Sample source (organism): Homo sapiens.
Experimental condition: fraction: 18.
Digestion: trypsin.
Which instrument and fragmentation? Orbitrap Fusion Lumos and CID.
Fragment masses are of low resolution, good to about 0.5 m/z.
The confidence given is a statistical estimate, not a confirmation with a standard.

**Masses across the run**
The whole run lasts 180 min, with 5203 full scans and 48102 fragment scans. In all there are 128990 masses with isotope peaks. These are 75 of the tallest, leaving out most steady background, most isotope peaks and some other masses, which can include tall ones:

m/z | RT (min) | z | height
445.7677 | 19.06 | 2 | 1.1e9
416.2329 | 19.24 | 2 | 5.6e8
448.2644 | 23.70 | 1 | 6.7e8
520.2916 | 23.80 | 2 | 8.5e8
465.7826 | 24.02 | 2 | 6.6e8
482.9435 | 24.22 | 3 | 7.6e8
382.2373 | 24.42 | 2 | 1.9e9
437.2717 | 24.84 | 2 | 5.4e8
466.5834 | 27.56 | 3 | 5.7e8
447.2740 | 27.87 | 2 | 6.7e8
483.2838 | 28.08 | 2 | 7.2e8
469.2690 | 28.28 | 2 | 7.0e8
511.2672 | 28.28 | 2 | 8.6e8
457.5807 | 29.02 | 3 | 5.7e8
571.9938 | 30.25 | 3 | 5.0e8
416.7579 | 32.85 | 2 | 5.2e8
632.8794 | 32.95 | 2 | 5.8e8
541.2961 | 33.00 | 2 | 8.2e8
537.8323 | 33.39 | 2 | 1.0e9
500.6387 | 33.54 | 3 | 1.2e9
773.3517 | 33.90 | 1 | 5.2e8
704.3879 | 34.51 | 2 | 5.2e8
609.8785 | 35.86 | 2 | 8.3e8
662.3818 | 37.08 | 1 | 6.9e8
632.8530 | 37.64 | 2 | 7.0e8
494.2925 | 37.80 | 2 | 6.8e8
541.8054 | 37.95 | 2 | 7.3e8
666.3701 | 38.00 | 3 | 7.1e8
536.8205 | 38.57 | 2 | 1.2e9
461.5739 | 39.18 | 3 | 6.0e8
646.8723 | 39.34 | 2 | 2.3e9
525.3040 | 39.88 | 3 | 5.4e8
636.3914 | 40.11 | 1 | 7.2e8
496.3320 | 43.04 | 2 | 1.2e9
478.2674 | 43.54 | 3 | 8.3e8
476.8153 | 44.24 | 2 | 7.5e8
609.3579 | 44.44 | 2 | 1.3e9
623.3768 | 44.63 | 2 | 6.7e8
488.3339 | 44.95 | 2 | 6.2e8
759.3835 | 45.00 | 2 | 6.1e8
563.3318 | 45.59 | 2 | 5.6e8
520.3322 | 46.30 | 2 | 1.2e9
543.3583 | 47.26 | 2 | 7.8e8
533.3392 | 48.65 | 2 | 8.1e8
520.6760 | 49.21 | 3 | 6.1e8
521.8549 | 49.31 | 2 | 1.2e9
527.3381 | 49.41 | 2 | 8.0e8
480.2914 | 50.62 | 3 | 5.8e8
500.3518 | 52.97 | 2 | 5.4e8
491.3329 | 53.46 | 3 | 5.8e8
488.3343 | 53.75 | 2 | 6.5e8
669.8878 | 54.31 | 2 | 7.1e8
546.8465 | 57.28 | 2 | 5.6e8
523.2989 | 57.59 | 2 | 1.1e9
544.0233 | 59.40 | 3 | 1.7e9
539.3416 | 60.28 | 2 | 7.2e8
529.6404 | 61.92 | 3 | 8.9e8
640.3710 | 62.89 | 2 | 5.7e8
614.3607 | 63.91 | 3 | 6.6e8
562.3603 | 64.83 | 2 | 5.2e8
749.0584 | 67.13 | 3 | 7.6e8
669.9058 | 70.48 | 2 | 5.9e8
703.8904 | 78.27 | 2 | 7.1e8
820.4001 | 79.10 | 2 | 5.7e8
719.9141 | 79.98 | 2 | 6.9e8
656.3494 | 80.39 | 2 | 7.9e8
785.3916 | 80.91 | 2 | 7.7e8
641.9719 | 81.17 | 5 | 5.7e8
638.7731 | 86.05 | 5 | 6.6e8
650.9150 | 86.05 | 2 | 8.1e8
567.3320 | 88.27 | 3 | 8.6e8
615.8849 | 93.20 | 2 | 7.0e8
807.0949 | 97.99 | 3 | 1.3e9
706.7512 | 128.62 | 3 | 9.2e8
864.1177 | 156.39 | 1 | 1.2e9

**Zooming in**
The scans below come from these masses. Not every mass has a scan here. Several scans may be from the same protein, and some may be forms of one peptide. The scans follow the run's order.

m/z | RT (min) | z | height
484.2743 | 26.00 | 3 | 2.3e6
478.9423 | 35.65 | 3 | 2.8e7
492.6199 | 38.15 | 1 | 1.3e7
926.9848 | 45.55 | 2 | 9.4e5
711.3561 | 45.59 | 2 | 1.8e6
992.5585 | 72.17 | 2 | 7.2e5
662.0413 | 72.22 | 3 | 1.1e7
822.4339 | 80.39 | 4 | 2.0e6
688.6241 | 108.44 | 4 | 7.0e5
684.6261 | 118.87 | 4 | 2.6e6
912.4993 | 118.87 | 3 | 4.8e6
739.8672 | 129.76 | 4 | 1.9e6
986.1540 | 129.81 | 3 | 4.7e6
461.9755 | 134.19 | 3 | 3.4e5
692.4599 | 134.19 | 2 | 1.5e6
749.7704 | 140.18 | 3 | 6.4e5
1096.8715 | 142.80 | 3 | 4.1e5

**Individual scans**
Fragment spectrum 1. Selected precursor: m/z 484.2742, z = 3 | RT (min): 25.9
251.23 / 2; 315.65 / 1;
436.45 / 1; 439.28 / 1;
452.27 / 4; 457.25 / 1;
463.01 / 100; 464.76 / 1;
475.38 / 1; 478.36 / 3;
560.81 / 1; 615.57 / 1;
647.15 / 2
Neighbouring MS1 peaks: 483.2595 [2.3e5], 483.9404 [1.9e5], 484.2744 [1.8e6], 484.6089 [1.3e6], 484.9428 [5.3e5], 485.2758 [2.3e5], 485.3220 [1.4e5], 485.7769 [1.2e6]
Putative IDs:
1. [+229.1629]-RDEQLGM[+15.9949]K[+229.1629] [high, 90%]
From: Involucrin (IVL, P07476)
Peak identities:
- precursor-H2O+++, 478.36

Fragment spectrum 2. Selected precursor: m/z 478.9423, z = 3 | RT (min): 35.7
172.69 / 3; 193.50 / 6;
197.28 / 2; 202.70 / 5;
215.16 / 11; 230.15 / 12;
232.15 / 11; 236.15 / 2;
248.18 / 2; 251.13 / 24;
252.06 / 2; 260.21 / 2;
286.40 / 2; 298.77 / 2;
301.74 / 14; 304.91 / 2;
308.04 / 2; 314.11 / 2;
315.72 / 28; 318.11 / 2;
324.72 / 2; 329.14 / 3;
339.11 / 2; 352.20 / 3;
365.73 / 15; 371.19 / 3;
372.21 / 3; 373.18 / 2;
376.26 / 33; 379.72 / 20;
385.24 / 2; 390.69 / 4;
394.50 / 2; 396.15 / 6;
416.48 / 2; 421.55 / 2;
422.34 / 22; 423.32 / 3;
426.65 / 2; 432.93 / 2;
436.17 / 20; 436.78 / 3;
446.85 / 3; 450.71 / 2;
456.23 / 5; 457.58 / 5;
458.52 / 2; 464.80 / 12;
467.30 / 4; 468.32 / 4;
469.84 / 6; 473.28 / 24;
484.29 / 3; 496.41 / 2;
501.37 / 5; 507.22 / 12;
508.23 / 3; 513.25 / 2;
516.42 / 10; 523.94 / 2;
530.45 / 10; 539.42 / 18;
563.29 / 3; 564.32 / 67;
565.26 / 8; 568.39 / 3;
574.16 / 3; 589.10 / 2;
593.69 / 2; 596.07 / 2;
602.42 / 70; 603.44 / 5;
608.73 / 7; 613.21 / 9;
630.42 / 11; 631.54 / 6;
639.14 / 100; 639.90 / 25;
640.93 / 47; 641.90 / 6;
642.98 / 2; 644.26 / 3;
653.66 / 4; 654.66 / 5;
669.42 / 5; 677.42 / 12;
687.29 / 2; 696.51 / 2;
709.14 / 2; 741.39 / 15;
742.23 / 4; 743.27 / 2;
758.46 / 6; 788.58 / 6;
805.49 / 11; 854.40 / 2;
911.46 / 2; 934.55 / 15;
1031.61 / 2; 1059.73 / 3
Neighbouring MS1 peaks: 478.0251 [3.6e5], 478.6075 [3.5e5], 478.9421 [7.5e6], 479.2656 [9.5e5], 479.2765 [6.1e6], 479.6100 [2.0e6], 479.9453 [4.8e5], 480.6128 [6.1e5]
Putative IDs:
1. [+229.1629]-RDEQLGMK[+229.1629] [very high, 99%]
From: Involucrin (IVL, P07476)
Peak identities:
- y1, 376.26
- y2, 507.22
- y3, 564.32
- y4, 677.42
- y5, 805.49
- y6, 934.55
- b2, 501.37
- b2++, 251.13
- b3, 630.42
- b3++, 315.72
- b4, 758.46
- b4++, 379.72
- b5++, 436.17
- b6++, 464.80
- b7++, 530.45
- y7-H2O++, 516.42
- b2-NH3, 484.29
- b4-NH3, 741.39
- a3, 602.42
- y2 M+1, 508.23
- y3 M+1, 565.26
- b3 M+1, 631.54
- b4-NH3 M+1, 742.23

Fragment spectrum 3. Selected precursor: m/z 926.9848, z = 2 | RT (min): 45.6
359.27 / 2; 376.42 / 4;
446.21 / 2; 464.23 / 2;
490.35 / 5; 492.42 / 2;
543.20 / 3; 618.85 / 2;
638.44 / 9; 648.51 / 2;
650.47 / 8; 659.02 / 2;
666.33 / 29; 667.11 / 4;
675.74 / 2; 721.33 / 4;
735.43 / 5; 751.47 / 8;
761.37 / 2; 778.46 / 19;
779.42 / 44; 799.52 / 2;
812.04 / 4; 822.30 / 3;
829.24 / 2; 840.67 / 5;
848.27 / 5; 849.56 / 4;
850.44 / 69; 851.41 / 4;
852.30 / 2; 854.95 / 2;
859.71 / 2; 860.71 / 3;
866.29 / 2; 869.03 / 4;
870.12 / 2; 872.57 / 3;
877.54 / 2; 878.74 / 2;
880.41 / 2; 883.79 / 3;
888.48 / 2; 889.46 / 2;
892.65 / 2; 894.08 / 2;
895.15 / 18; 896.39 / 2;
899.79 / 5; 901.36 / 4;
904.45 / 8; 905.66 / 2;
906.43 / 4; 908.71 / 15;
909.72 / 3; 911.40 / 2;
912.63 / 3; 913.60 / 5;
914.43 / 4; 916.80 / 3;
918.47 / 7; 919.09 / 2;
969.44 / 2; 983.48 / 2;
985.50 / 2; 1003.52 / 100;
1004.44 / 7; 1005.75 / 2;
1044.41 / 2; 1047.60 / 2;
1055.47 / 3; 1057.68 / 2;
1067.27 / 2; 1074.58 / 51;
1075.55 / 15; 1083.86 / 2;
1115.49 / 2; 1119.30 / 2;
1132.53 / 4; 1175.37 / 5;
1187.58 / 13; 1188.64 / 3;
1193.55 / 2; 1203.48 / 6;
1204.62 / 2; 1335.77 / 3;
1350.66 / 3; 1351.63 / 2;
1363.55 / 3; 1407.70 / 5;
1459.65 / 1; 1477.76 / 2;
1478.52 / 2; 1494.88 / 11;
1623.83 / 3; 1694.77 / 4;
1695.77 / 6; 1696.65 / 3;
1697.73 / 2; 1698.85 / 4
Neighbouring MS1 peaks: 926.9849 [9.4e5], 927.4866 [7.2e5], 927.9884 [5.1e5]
Putative IDs:
1. [+229.1629]-ESGYIAPQGAC[+57.0215]NK[+229.1629] [very high, 99%]
From: Protein Shroom3 (SHROOM3, Q8TF72)
Peak identities:
- y1, 376.42
- y2, 490.35
- y3, 650.47
- y4, 721.33
- y5, 778.46
- y6, 906.43
- y7, 1003.52
- y8, 1074.58
- y9, 1187.58
- y10, 1350.66
- y11, 1407.70
- y12, 1494.88
- b2, 446.21
- b4, 666.33
- b5, 779.42
- b6, 850.44
- b9, 1132.53
- b10, 1203.48
- b11, 1363.55
- y6-H2O, 888.48
- y7-H2O, 985.50
- b9-NH3, 1115.49
- b12-H2O, 1459.65
- a4, 638.44
- a5, 751.47
- a8, 1047.60
- b6 M+1, 851.41
- y7 M+1, 1004.44
- y9 M+1, 1188.64
- b10 M+1, 1204.62
- y10 M+1, 1351.63

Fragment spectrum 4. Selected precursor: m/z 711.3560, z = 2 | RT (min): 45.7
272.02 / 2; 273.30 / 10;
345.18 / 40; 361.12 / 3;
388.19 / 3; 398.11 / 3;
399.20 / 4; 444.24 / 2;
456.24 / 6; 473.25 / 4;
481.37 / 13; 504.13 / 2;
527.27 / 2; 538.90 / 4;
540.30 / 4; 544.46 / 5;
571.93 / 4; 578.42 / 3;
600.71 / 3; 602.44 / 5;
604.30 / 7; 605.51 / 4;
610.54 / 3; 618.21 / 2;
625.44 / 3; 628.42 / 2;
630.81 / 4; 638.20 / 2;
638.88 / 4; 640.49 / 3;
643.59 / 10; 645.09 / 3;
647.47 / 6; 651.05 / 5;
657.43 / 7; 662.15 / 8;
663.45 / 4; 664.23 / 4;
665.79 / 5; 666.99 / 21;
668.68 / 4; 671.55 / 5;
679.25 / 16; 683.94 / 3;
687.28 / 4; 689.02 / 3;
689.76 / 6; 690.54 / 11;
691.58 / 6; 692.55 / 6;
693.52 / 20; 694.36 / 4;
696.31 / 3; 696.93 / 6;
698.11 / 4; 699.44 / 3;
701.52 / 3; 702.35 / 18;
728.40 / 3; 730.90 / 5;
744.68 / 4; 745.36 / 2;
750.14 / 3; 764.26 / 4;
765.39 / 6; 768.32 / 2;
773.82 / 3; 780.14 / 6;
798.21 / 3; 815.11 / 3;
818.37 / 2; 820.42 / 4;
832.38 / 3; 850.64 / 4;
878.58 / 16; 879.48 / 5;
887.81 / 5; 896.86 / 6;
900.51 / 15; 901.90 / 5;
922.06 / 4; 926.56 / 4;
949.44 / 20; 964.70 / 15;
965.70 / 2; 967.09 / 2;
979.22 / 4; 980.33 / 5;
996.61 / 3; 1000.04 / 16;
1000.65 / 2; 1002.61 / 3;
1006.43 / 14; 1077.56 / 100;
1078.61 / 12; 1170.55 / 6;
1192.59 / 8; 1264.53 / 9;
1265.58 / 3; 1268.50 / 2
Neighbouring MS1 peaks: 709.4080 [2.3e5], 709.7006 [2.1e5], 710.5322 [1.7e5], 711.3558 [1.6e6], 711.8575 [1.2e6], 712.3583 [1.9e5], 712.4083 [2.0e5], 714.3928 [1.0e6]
Putative IDs:
1. [+229.1629]-DPC[+57.0215]YLAGPGSR [very high, 99%]
From: Protein Shroom3 (SHROOM3, Q8TF72)
Peak identities:
- y5, 473.25
- y7, 657.43
- y8, 820.42
- y10, 1077.56
- b1, 345.18
- b3, 602.44
- b4, 765.39
- b5, 878.58
- b6, 949.44
- b7, 1006.43
- y4-NH3, 399.20
- y5-NH3, 456.24
- y6-NH3, 527.27
- precursor-H2O++, 702.35
- b5 M+1, 879.48
- y10 M+1, 1078.61

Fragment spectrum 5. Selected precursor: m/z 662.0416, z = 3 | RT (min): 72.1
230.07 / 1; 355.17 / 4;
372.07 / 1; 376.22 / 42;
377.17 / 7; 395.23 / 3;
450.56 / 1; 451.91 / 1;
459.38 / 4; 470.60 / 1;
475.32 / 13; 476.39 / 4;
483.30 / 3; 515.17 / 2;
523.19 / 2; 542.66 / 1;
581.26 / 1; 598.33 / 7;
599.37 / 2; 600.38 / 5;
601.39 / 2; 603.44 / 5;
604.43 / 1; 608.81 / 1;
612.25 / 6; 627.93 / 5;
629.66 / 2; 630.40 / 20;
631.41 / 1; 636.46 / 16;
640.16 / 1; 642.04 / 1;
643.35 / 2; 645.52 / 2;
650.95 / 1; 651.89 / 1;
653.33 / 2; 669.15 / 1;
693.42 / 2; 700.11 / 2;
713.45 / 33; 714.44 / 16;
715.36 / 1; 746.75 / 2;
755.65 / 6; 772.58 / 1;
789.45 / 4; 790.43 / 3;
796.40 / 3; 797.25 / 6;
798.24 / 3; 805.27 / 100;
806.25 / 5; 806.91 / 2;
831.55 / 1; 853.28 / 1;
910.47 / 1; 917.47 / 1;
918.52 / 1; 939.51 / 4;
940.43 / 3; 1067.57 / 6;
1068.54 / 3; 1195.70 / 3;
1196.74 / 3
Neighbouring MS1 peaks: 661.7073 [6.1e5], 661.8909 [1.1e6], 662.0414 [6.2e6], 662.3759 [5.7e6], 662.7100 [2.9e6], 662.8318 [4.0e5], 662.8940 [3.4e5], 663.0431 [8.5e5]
Putative IDs:
1. [+229.1629]-QLELPEQQEGQVK[+229.1629] [very high, 99%]
From: Involucrin (IVL, P07476)
Peak identities:
- y1, 376.22
- y2, 475.32
- y3, 603.44
- y5, 789.45
- y5++, 395.23
- y6, 917.47
- y6++, 459.38
- y7++, 523.19
- y9++, 636.46
- b3, 600.38
- b4, 713.45
- b6, 939.51
- b7, 1067.57
- b8, 1195.70
- b8++, 598.33
- b12++, 805.27
- y4-NH3, 643.35
- y1 M+1, 377.17
- y2 M+1, 476.39
- b3 M+1, 601.39
- y3 M+1, 604.43
- b4 M+1, 714.44
- b6 M+1, 940.43
- b7 M+1, 1068.54
- b8 M+1, 1196.74

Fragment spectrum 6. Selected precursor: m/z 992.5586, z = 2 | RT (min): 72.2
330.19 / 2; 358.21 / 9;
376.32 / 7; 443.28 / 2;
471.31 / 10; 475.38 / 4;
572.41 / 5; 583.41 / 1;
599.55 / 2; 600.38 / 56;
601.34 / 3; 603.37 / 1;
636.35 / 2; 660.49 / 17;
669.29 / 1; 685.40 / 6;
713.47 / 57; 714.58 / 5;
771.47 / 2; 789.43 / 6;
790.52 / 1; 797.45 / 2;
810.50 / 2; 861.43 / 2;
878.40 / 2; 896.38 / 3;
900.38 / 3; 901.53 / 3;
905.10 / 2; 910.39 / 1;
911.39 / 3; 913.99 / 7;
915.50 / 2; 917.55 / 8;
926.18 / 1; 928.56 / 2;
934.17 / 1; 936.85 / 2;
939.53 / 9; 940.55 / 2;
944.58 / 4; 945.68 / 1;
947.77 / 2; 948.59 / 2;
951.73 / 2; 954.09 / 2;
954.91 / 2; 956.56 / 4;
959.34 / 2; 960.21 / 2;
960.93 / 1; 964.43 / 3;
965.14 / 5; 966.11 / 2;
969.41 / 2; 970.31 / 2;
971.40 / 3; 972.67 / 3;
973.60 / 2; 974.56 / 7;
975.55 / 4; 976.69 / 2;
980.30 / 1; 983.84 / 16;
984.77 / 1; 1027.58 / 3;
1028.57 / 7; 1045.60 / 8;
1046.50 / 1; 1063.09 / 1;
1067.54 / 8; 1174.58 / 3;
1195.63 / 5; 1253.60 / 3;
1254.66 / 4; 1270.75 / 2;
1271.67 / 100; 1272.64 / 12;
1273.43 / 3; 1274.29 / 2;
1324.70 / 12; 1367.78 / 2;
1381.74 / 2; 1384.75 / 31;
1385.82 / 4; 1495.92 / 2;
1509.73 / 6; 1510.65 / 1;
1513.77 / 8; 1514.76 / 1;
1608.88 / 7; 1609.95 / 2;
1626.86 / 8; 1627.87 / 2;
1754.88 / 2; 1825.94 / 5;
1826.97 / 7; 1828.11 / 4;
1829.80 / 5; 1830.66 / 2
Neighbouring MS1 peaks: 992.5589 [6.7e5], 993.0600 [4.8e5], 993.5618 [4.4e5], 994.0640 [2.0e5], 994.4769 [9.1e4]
Same neutral mass as scan 5, at another charge and at about the same time. Recurring here: that scan's b7, b8, y1, y2, y3, y5, y6 and y9++.
Putative IDs:
1. [+229.1629]-QLELPEQQEGQVK[+229.1629] [very high, 99%]
From: Involucrin (IVL, P07476)
Peak identities:
- y1, 376.32
- y2, 475.38
- y3, 603.37
- y4, 660.49
- y5, 789.43
- y6, 917.55
- y7, 1045.60
- y8, 1174.58
- y9, 1271.67
- y9++, 636.35
- y10, 1384.75
- y11, 1513.77
- y12, 1626.86
- b1, 358.21
- b2, 471.31
- b3, 600.38
- b4, 713.47
- b6, 939.53
- b7, 1067.54
- b8, 1195.63
- b9, 1324.70
- b10, 1381.74
- b11, 1509.73
- y7-H2O, 1027.58
- y7-NH3, 1028.57
- y9-H2O, 1253.60
- y9-NH3, 1254.66
- y10-NH3, 1367.78
- y11-H2O, 1495.92
- a2, 443.28
- a3, 572.41
- a4, 685.40
- precursor-H2O++, 983.84
- b3 M+1, 601.34
- b4 M+1, 714.58
- y5 M+1, 790.52
- b6 M+1, 940.55
- y7 M+1, 1046.50
- y9 M+1, 1272.64
- y10 M+1, 1385.82
- b11 M+1, 1510.65
- y11 M+1, 1514.76
- y12 M+1, 1627.87

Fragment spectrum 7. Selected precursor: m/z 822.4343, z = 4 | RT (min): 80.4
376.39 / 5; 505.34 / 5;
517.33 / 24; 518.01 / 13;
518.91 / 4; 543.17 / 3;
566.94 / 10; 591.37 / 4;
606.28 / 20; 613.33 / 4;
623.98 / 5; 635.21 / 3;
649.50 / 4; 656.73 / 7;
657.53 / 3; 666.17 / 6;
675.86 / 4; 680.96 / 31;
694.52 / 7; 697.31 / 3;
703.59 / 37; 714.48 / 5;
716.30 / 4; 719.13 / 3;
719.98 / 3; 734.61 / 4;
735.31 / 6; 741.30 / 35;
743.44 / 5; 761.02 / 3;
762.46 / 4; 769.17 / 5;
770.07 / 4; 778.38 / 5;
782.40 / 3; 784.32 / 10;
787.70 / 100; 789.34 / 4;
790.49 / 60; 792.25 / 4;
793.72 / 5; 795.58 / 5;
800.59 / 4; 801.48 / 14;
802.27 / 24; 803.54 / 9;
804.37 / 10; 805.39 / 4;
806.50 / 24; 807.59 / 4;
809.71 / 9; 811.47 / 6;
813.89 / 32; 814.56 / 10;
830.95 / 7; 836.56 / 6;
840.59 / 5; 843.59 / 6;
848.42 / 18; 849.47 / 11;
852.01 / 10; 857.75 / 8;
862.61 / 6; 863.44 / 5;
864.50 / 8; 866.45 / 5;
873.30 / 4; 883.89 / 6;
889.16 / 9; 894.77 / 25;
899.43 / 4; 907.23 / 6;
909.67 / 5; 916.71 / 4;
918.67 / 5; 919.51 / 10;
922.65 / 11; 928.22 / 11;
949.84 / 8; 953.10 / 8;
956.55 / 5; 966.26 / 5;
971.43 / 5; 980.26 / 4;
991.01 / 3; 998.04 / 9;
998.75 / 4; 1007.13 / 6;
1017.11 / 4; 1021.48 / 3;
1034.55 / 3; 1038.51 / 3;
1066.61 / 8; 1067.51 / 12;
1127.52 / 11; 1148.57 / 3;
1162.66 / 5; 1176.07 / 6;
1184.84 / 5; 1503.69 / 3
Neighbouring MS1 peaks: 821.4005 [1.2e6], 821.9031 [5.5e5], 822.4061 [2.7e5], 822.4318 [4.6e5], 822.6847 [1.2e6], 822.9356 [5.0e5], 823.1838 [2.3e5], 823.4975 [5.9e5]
Putative IDs:
1. [+229.1629]-AIM[+15.9949]K[+229.1629]DPDDHTVC[+57.0215]HLLFANQTEK[+229.1629] [very high, 99%]
From: NADH-cytochrome b5 reductase 3 (CYB5R3, P00387)
Peak identities:
- y2, 505.34
- y3, 606.28
- y5, 848.42
- y6, 919.51
- y7, 1066.61
- y11++, 795.58
- y15++, 1021.48
- y17++, 1127.52
- b4, 918.67
- b5++, 517.33
- b8++, 680.96
- b11+++, 566.94
- b13++, 998.04
- b14+++, 703.59
- b15+++, 741.30
- b17+++, 813.89
- b18+++, 852.01
- b20+++, 928.22
- y18+++ or b16+++, 790.49

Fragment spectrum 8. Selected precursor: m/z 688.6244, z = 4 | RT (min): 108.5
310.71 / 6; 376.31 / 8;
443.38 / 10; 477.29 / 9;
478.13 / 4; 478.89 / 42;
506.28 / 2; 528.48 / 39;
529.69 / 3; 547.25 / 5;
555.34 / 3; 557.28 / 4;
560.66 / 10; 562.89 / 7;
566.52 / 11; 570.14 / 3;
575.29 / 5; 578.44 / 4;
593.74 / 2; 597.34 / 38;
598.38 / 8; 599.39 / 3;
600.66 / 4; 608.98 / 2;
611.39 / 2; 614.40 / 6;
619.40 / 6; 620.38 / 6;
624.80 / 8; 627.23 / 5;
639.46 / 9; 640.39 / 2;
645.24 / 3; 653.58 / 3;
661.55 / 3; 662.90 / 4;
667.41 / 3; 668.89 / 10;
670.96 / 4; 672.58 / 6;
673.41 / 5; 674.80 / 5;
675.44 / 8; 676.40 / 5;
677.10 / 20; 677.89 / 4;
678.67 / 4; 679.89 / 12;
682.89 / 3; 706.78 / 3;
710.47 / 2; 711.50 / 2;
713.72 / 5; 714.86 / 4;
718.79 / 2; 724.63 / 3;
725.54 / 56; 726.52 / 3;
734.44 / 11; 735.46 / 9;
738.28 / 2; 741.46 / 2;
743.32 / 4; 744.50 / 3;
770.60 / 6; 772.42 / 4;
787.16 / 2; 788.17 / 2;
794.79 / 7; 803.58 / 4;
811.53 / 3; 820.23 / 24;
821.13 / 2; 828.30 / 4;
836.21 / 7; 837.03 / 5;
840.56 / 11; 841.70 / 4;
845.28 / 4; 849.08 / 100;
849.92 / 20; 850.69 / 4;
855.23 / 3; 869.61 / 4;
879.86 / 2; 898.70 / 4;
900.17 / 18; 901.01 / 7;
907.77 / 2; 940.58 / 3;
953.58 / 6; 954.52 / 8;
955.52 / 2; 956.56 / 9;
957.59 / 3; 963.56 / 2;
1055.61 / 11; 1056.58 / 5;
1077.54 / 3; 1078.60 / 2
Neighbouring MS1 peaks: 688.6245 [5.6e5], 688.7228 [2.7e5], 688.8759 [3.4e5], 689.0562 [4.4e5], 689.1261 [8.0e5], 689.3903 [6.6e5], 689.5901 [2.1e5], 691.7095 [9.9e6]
Putative IDs:
1. [+229.1629]-ALAETGIAVPSYYNPAAVNPM[+15.9949]K[+229.1629] [high, 90%]
From: Arginine/serine-rich coiled-coil protein 2 (RSRC2, Q7L4I2)
Peak identities:
- y1, 376.31
- y4, 734.44
- y10++, 675.44
- y13++, 849.08
- b4, 614.40
- b6, 772.42
- b7++, 443.38
- b8, 956.56
- b8++, 478.89
- b9, 1055.61
- b9++, 528.48
- b9 M+1, 1056.58

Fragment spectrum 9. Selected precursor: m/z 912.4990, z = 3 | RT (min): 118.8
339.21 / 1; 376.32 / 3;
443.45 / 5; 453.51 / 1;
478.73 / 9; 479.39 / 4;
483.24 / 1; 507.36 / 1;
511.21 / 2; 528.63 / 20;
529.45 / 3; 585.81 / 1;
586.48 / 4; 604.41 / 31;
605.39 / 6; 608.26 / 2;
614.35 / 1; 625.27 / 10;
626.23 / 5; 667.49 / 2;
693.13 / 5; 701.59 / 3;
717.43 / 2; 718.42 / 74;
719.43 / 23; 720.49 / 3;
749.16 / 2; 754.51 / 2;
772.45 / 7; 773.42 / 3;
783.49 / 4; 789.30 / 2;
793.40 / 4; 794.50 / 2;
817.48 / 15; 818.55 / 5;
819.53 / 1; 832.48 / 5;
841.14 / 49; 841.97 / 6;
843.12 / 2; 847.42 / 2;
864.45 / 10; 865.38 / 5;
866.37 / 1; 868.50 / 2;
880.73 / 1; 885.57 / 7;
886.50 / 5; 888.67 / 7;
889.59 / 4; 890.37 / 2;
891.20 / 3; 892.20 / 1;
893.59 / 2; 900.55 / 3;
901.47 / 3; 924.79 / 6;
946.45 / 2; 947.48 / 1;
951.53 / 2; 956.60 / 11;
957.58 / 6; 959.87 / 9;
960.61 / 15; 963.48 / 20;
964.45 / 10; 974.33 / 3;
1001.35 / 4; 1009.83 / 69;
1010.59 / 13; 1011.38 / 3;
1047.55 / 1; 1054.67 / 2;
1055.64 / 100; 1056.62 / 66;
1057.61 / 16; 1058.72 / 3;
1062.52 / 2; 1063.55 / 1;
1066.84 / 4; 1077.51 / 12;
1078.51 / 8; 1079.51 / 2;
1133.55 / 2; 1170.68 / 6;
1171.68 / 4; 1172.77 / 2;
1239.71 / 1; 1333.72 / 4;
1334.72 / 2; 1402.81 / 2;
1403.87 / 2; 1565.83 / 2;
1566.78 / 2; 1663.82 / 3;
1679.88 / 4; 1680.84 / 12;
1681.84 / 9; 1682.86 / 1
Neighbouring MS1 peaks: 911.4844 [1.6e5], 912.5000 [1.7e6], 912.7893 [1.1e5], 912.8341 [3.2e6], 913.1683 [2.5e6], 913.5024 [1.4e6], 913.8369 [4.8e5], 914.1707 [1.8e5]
Compared with scan 8, this peptide measures about 15.99 Da lighter. Shared peaks include scan 8's b6, b8, b8++, b9 and y1. Moved by the same mass, divided by the ion's charge: scan 8's y4 to 718.42, y13++ to 841.14.
Putative IDs:
1. [+229.1629]-ALAETGIAVPSYYNPAAVNPMK[+229.1629] [very high, 99%]
From: Arginine/serine-rich coiled-coil protein 2 (RSRC2, Q7L4I2)
Peak identities:
- y1, 376.32
- y3, 604.41
- y4, 718.42
- y5, 817.48
- y6, 888.67
- y8, 1056.62
- y9, 1170.68
- y10, 1333.72
- y13, 1680.84
- y13++, 841.14
- b6, 772.45
- b7, 885.57
- b8, 956.60
- b8++, 478.73
- b9, 1055.64
- b11, 1239.71
- b12, 1402.81
- b13, 1565.83
- b14, 1679.88
- b17++, 959.87
- b18++, 1009.83
- y12-NH3, 1566.78
- y13-NH3, 1663.82
- b9++ or y8++, 528.63
- y3 M+1, 605.39
- y4 M+1, 719.43
- b6 M+1, 773.42
- y5 M+1, 818.55
- y6 M+1, 889.59
- b8 M+1, 957.58
- y8 M+1, 1057.61
- y10 M+1, 1334.72
- b12 M+1, 1403.87
- y13 M+1, 1681.84

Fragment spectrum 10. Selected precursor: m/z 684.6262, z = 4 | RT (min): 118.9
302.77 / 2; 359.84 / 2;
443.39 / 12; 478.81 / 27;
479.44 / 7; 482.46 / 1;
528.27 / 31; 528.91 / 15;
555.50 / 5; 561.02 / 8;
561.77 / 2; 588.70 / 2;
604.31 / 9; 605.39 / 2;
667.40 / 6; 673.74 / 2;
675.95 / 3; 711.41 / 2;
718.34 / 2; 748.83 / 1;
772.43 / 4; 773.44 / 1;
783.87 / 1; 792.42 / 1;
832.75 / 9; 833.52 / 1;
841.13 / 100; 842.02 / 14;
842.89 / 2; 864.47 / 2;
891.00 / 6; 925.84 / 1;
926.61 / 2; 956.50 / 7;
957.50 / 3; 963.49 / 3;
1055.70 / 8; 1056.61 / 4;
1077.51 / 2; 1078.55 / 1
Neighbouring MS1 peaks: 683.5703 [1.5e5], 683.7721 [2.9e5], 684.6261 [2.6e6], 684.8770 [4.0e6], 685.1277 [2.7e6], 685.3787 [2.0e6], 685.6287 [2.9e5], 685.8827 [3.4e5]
Same neutral mass as scan 9, at another charge and at about the same time. Shared peaks include scan 9's b6, b8, b8++, b9, y3, y4 and y13++.
Putative IDs:
1. [+229.1629]-ALAETGIAVPSYYNPAAVNPMK[+229.1629] [high, 90%]
From: Arginine/serine-rich coiled-coil protein 2 (RSRC2, Q7L4I2)
Peak identities:
- y3, 604.31
- y3++, 302.77
- y4, 718.34
- y4++, 359.84
- y8++, 528.91
- y10++, 667.40
- y13++, 841.13
- b6, 772.43
- b7++, 443.39
- b8, 956.50
- b8++, 478.81
- b9, 1055.70
- b9++, 528.27
- y3 M+1, 605.39
- b6 M+1, 773.44
- b8 M+1, 957.50

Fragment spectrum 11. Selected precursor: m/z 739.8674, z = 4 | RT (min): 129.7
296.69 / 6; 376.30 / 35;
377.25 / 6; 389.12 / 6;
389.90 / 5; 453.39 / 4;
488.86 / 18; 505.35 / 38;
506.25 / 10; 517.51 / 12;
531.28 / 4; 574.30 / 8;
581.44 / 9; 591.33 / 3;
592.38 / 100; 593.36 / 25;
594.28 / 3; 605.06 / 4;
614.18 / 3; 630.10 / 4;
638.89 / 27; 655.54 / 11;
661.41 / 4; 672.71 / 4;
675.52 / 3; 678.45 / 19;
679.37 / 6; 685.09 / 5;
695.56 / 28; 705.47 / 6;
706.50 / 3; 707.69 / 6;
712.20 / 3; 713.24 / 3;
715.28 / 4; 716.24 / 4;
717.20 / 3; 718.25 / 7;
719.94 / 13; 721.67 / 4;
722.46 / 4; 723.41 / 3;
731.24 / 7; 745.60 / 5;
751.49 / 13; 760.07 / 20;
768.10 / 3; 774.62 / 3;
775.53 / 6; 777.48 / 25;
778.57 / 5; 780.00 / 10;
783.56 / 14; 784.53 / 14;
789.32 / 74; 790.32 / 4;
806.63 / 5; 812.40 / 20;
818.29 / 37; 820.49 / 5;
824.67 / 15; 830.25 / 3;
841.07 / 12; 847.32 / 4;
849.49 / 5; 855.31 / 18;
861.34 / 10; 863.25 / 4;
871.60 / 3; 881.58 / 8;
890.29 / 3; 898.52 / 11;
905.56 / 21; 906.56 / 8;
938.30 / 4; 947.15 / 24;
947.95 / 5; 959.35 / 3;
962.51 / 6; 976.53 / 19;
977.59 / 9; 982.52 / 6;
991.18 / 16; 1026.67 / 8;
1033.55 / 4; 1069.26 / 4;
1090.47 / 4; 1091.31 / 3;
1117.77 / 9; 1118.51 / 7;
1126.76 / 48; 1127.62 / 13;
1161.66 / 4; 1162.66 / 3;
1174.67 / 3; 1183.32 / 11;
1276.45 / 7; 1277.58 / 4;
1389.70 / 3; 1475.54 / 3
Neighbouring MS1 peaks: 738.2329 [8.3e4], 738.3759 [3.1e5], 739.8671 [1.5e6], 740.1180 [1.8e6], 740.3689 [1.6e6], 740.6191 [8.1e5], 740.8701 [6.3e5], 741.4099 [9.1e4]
Putative IDs:
1. [+229.1629]-SLTFVQAGQDLEENMDEDISEK[+229.1629] [very high, 99%]
From: NudC domain-containing protein 1 (NUDCD1, Q96RS6)
Peak identities:
- y1, 376.30
- y2, 505.35
- y3, 592.38
- y3++, 296.69
- y4, 705.47
- y5, 820.49
- y9++, 655.54
- y10++, 719.94
- y12++, 841.07
- y13++, 898.52
- y14++, 962.51
- y15++, 991.18
- y16++, 1026.67
- y17++, 1090.47
- b3, 531.28
- b4, 678.45
- b5, 777.48
- b6, 905.56
- b7, 976.53
- b7++, 488.86
- b8, 1033.55
- b8++, 517.51
- b9, 1161.66
- b9++, 581.44
- b10++, 638.89
- b11, 1389.70
- b11++, 695.56
- b12++, 760.07
- b13++, 824.67
- b14++, 881.58
- b15++, 947.15
- b18++, 1126.76
- b19++, 1183.32
- b18-H2O++, 1117.77
- y1 M+1, 377.25
- y2 M+1, 506.25
- y3 M+1, 593.36
- b4 M+1, 679.37
- y4 M+1, 706.50
- b5 M+1, 778.57
- b6 M+1, 906.56
- b7 M+1, 977.59
- b9 M+1, 1162.66

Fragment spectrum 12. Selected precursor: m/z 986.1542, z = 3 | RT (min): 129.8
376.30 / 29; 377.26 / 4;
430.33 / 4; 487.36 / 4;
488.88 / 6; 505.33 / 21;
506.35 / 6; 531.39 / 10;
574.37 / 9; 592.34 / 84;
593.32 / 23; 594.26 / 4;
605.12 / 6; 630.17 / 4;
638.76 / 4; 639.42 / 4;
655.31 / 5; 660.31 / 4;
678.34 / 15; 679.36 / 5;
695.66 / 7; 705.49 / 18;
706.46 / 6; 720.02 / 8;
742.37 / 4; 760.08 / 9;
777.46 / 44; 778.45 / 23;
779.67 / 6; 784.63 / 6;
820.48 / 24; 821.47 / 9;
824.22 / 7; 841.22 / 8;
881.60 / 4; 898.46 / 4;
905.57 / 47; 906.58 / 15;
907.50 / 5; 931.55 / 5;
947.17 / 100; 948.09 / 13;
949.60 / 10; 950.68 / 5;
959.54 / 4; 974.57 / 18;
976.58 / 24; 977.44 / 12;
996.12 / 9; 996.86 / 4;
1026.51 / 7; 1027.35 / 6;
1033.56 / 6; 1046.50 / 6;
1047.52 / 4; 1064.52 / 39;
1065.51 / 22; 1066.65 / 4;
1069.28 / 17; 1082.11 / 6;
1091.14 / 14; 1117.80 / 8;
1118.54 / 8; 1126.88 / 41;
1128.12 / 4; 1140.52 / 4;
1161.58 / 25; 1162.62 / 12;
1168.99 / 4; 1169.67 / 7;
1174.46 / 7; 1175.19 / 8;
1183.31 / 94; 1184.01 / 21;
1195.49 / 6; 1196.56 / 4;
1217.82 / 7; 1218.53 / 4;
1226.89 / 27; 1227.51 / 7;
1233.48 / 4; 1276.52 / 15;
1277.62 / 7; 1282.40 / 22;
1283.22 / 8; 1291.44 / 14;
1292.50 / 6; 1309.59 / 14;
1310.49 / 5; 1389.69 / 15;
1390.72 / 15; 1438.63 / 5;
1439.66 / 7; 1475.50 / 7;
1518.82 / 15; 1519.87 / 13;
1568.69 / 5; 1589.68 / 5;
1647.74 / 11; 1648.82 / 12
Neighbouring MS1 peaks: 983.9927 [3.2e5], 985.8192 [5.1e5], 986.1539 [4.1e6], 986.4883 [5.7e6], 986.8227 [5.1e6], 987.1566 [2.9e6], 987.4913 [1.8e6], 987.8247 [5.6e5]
The same neutral mass as scan 11, in a different charge state and at about the same time. The peaks in common include scan 11's y2, y3, y4, y5, y9++, y10++, y13++ and y16++.
Putative IDs:
1. [+229.1629]-SLTFVQAGQDLEENMDEDISEK[+229.1629] [very high, 99%]
From: NudC domain-containing protein 1 (NUDCD1, Q96RS6)
Peak identities:
- y1, 376.30
- y2, 505.33
- y3, 592.34
- y4, 705.49
- y5, 820.48
- y6, 949.60
- y7, 1064.52
- y8, 1195.49
- y9, 1309.59
- y9++, 655.31
- y10, 1438.63
- y10++, 720.02
- y13++, 898.46
- y16++, 1026.51
- b2, 430.33
- b3, 531.39
- b4, 678.34
- b5, 777.46
- b6, 905.57
- b7, 976.58
- b8, 1033.56
- b9, 1161.58
- b11, 1389.69
- b12, 1518.82
- b12++, 760.08
- b13, 1647.74
- b14++, 881.60
- b15++, 947.17
- b17++, 1069.28
- b18++, 1126.88
- b19++, 1183.31
- b20++, 1226.89
- b21++, 1291.44
- y2-H2O, 487.36
- y3-H2O, 574.37
- y6-H2O, 931.55
- y7-H2O, 1046.50
- b4-H2O, 660.31
- b7-NH3, 959.54
- b18-H2O++, 1117.80
- y1 M+1, 377.26
- y2 M+1, 506.35
- y3 M+1, 593.32
- b4 M+1, 679.36
- y4 M+1, 706.46
- b5 M+1, 778.45
- y5 M+1, 821.47
- b6 M+1, 906.58
- y6 M+1, 950.68
- b7 M+1, 977.44
- y7 M+1, 1065.51
- b9 M+1, 1162.62
- y8 M+1, 1196.56
- y9 M+1, 1310.49
- b11 M+1, 1390.72
- b12 M+1, 1519.87
- b13 M+1, 1648.82

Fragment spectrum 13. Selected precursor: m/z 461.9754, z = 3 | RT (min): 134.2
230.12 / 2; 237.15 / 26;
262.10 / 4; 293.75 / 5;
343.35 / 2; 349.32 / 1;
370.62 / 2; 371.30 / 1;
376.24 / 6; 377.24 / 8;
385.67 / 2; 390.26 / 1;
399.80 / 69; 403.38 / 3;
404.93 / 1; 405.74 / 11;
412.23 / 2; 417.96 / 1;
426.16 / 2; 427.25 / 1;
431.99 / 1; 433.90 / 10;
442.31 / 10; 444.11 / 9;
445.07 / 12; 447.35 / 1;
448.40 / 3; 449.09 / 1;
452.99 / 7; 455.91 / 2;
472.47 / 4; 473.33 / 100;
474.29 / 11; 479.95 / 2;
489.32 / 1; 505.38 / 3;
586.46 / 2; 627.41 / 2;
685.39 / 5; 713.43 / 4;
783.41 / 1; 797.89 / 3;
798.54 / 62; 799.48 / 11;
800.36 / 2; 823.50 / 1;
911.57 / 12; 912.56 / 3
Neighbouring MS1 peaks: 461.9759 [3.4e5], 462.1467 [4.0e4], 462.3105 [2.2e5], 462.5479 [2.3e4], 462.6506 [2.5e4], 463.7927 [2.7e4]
Putative IDs:
1. [+229.1629]-WLGVLLPK[+229.1629] [very high, 98%]
From: Beta-galactosidase (GLB1, P16278)
Peak identities:
- y1, 376.24
- y2, 473.33
- y2++, 237.15
- y5, 798.54
- b4, 685.39
- b6, 911.57
- y5++ or b5++, 399.80
- y2 M+1, 474.29
- y5 M+1, 799.48
- b6 M+1, 912.56

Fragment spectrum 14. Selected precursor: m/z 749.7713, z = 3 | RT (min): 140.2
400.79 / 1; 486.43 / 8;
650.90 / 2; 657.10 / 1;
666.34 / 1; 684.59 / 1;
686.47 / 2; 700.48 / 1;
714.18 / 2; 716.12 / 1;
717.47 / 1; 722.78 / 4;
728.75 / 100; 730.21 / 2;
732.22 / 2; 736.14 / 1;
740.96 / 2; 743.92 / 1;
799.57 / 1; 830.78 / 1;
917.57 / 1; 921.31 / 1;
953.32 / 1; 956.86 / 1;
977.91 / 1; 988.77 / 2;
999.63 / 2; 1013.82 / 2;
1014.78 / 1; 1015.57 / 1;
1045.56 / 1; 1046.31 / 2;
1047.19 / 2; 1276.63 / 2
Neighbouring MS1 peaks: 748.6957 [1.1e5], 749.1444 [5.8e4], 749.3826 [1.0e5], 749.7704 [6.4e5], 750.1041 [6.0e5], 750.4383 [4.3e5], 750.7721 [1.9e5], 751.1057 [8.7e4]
Putative IDs:
1. [+229.1629]-IM[+15.9949]NLTVMLDTALGK[+229.1629]PR [high, 85%]
2. something unlisted [very low, 15%]
From: NudC domain-containing protein 1 (NUDCD1, Q96RS6)
Peak identities:
- y4, 686.47
- y7++, 486.43

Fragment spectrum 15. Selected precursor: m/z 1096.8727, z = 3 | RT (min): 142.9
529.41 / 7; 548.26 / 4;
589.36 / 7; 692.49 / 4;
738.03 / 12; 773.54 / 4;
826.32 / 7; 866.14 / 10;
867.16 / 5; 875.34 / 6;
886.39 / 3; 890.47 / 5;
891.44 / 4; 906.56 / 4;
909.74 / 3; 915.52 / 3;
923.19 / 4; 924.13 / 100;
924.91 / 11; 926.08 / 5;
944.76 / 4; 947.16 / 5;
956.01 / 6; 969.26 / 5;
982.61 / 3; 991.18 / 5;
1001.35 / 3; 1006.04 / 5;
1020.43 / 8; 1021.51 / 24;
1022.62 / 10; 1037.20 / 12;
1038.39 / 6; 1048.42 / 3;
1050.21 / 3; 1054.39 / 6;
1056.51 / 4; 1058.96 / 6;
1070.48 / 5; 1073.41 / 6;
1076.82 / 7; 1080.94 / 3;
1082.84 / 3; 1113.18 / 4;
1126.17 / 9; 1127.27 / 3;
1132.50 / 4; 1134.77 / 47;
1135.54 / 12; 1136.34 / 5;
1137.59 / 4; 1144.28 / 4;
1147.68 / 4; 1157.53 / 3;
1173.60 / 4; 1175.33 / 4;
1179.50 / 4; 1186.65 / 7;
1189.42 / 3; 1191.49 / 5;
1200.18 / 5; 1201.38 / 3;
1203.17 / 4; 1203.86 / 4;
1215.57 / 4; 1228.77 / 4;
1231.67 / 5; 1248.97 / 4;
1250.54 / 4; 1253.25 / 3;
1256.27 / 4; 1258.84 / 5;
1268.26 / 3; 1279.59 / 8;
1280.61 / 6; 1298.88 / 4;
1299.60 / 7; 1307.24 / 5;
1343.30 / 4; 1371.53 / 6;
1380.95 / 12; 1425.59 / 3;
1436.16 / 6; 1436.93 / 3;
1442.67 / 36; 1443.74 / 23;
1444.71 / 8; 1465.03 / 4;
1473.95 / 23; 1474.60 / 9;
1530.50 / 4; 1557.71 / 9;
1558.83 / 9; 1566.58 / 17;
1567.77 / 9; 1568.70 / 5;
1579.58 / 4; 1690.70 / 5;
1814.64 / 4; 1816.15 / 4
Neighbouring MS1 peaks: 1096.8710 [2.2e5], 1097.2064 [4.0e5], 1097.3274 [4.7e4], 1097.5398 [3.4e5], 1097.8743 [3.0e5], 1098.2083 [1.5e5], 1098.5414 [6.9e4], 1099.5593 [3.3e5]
Putative IDs:
1. [+229.1629]-LWYTLDRAPEAWDYGQGFVNEEMIR [very high, 99%]
From: NADH-cytochrome b5 reductase 3 (CYB5R3, P00387)
Peak identities:
- y4, 548.26
- y7, 890.47
- y11, 1279.59
- y12, 1442.67
- y13, 1557.71
- y18++, 1056.51
- y19++, 1134.77
- y23++, 1380.95
- y24++, 1473.95
- b2, 529.41
- b3, 692.49
- b5, 906.56
- b6, 1021.51
- b10++, 738.03
- b13++, 924.13
- b18++, 1200.18
- y8-NH3, 1020.43
- b8-NH3, 1231.67
- y7 M+1, 891.44
- b6 M+1, 1022.62
- y11 M+1, 1280.61
- y12 M+1, 1443.74
- y13 M+1, 1558.83

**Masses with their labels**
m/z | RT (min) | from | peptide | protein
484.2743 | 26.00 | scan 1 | [+229.1629]-RDEQLGM[+15.9949]K[+229.1629] | IVL
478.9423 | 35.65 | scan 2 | [+229.1629]-RDEQLGMK[+229.1629] | IVL
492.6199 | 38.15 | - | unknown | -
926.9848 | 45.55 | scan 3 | [+229.1629]-ESGYIAPQGAC[+57.0215]NK[+229.1629] | SHROOM3
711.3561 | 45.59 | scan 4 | [+229.1629]-DPC[+57.0215]YLAGPGSR | SHROOM3
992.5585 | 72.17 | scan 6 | [+229.1629]-QLELPEQQEGQVK[+229.1629] | IVL
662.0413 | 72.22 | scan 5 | [+229.1629]-QLELPEQQEGQVK[+229.1629] | IVL
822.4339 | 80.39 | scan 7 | [+229.1629]-AIM[+15.9949]K[+229.1629]DPDDHTVC[+57.0215]HLLFANQTEK[+229.1629] | CYB5R3
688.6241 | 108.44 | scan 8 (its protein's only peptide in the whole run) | [+229.1629]-ALAETGIAVPSYYNPAAVNPM[+15.9949]K[+229.1629] | RSRC2 (rests on one peptide)
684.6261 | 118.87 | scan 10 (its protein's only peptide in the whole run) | [+229.1629]-ALAETGIAVPSYYNPAAVNPMK[+229.1629] | RSRC2 (rests on one peptide)
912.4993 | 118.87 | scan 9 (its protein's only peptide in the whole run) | [+229.1629]-ALAETGIAVPSYYNPAAVNPMK[+229.1629] | RSRC2 (rests on one peptide)
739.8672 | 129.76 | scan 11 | [+229.1629]-SLTFVQAGQDLEENMDEDISEK[+229.1629] | NUDCD1
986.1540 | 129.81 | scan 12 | [+229.1629]-SLTFVQAGQDLEENMDEDISEK[+229.1629] | NUDCD1
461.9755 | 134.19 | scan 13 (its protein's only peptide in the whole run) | [+229.1629]-WLGVLLPK[+229.1629] | GLB1 (rests on one peptide)
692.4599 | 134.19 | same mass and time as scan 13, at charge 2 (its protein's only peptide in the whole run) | [+229.1629]-WLGVLLPK[+229.1629] | GLB1 (rests on one peptide)
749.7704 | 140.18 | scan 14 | [+229.1629]-IM[+15.9949]NLTVMLDTALGK[+229.1629]PR | NUDCD1
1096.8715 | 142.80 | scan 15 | [+229.1629]-LWYTLDRAPEAWDYGQGFVNEEMIR | CYB5R3

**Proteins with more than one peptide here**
- Scans 1, 2, 5 and 6: 2 peptides of Involucrin (IVL, P07476). These scans cover residues 141-148 and 469-481 of its 585 residues.
- Scans 3 and 4: 2 peptides of Protein Shroom3 (SHROOM3, Q8TF72). These scans cover residues 498-510 and 1266-1276 of its 1996 residues.
- Scans 7 and 15: 2 peptides of NADH-cytochrome b5 reductase 3 (CYB5R3, P00387). These scans cover residues 193-214 and 235-259 of its 301 residues.
- Scans 11, 12 and 14: 2 peptides of NudC domain-containing protein 1 (NUDCD1, Q96RS6). These scans cover residues 84-99 and 251-272 of its 583 residues.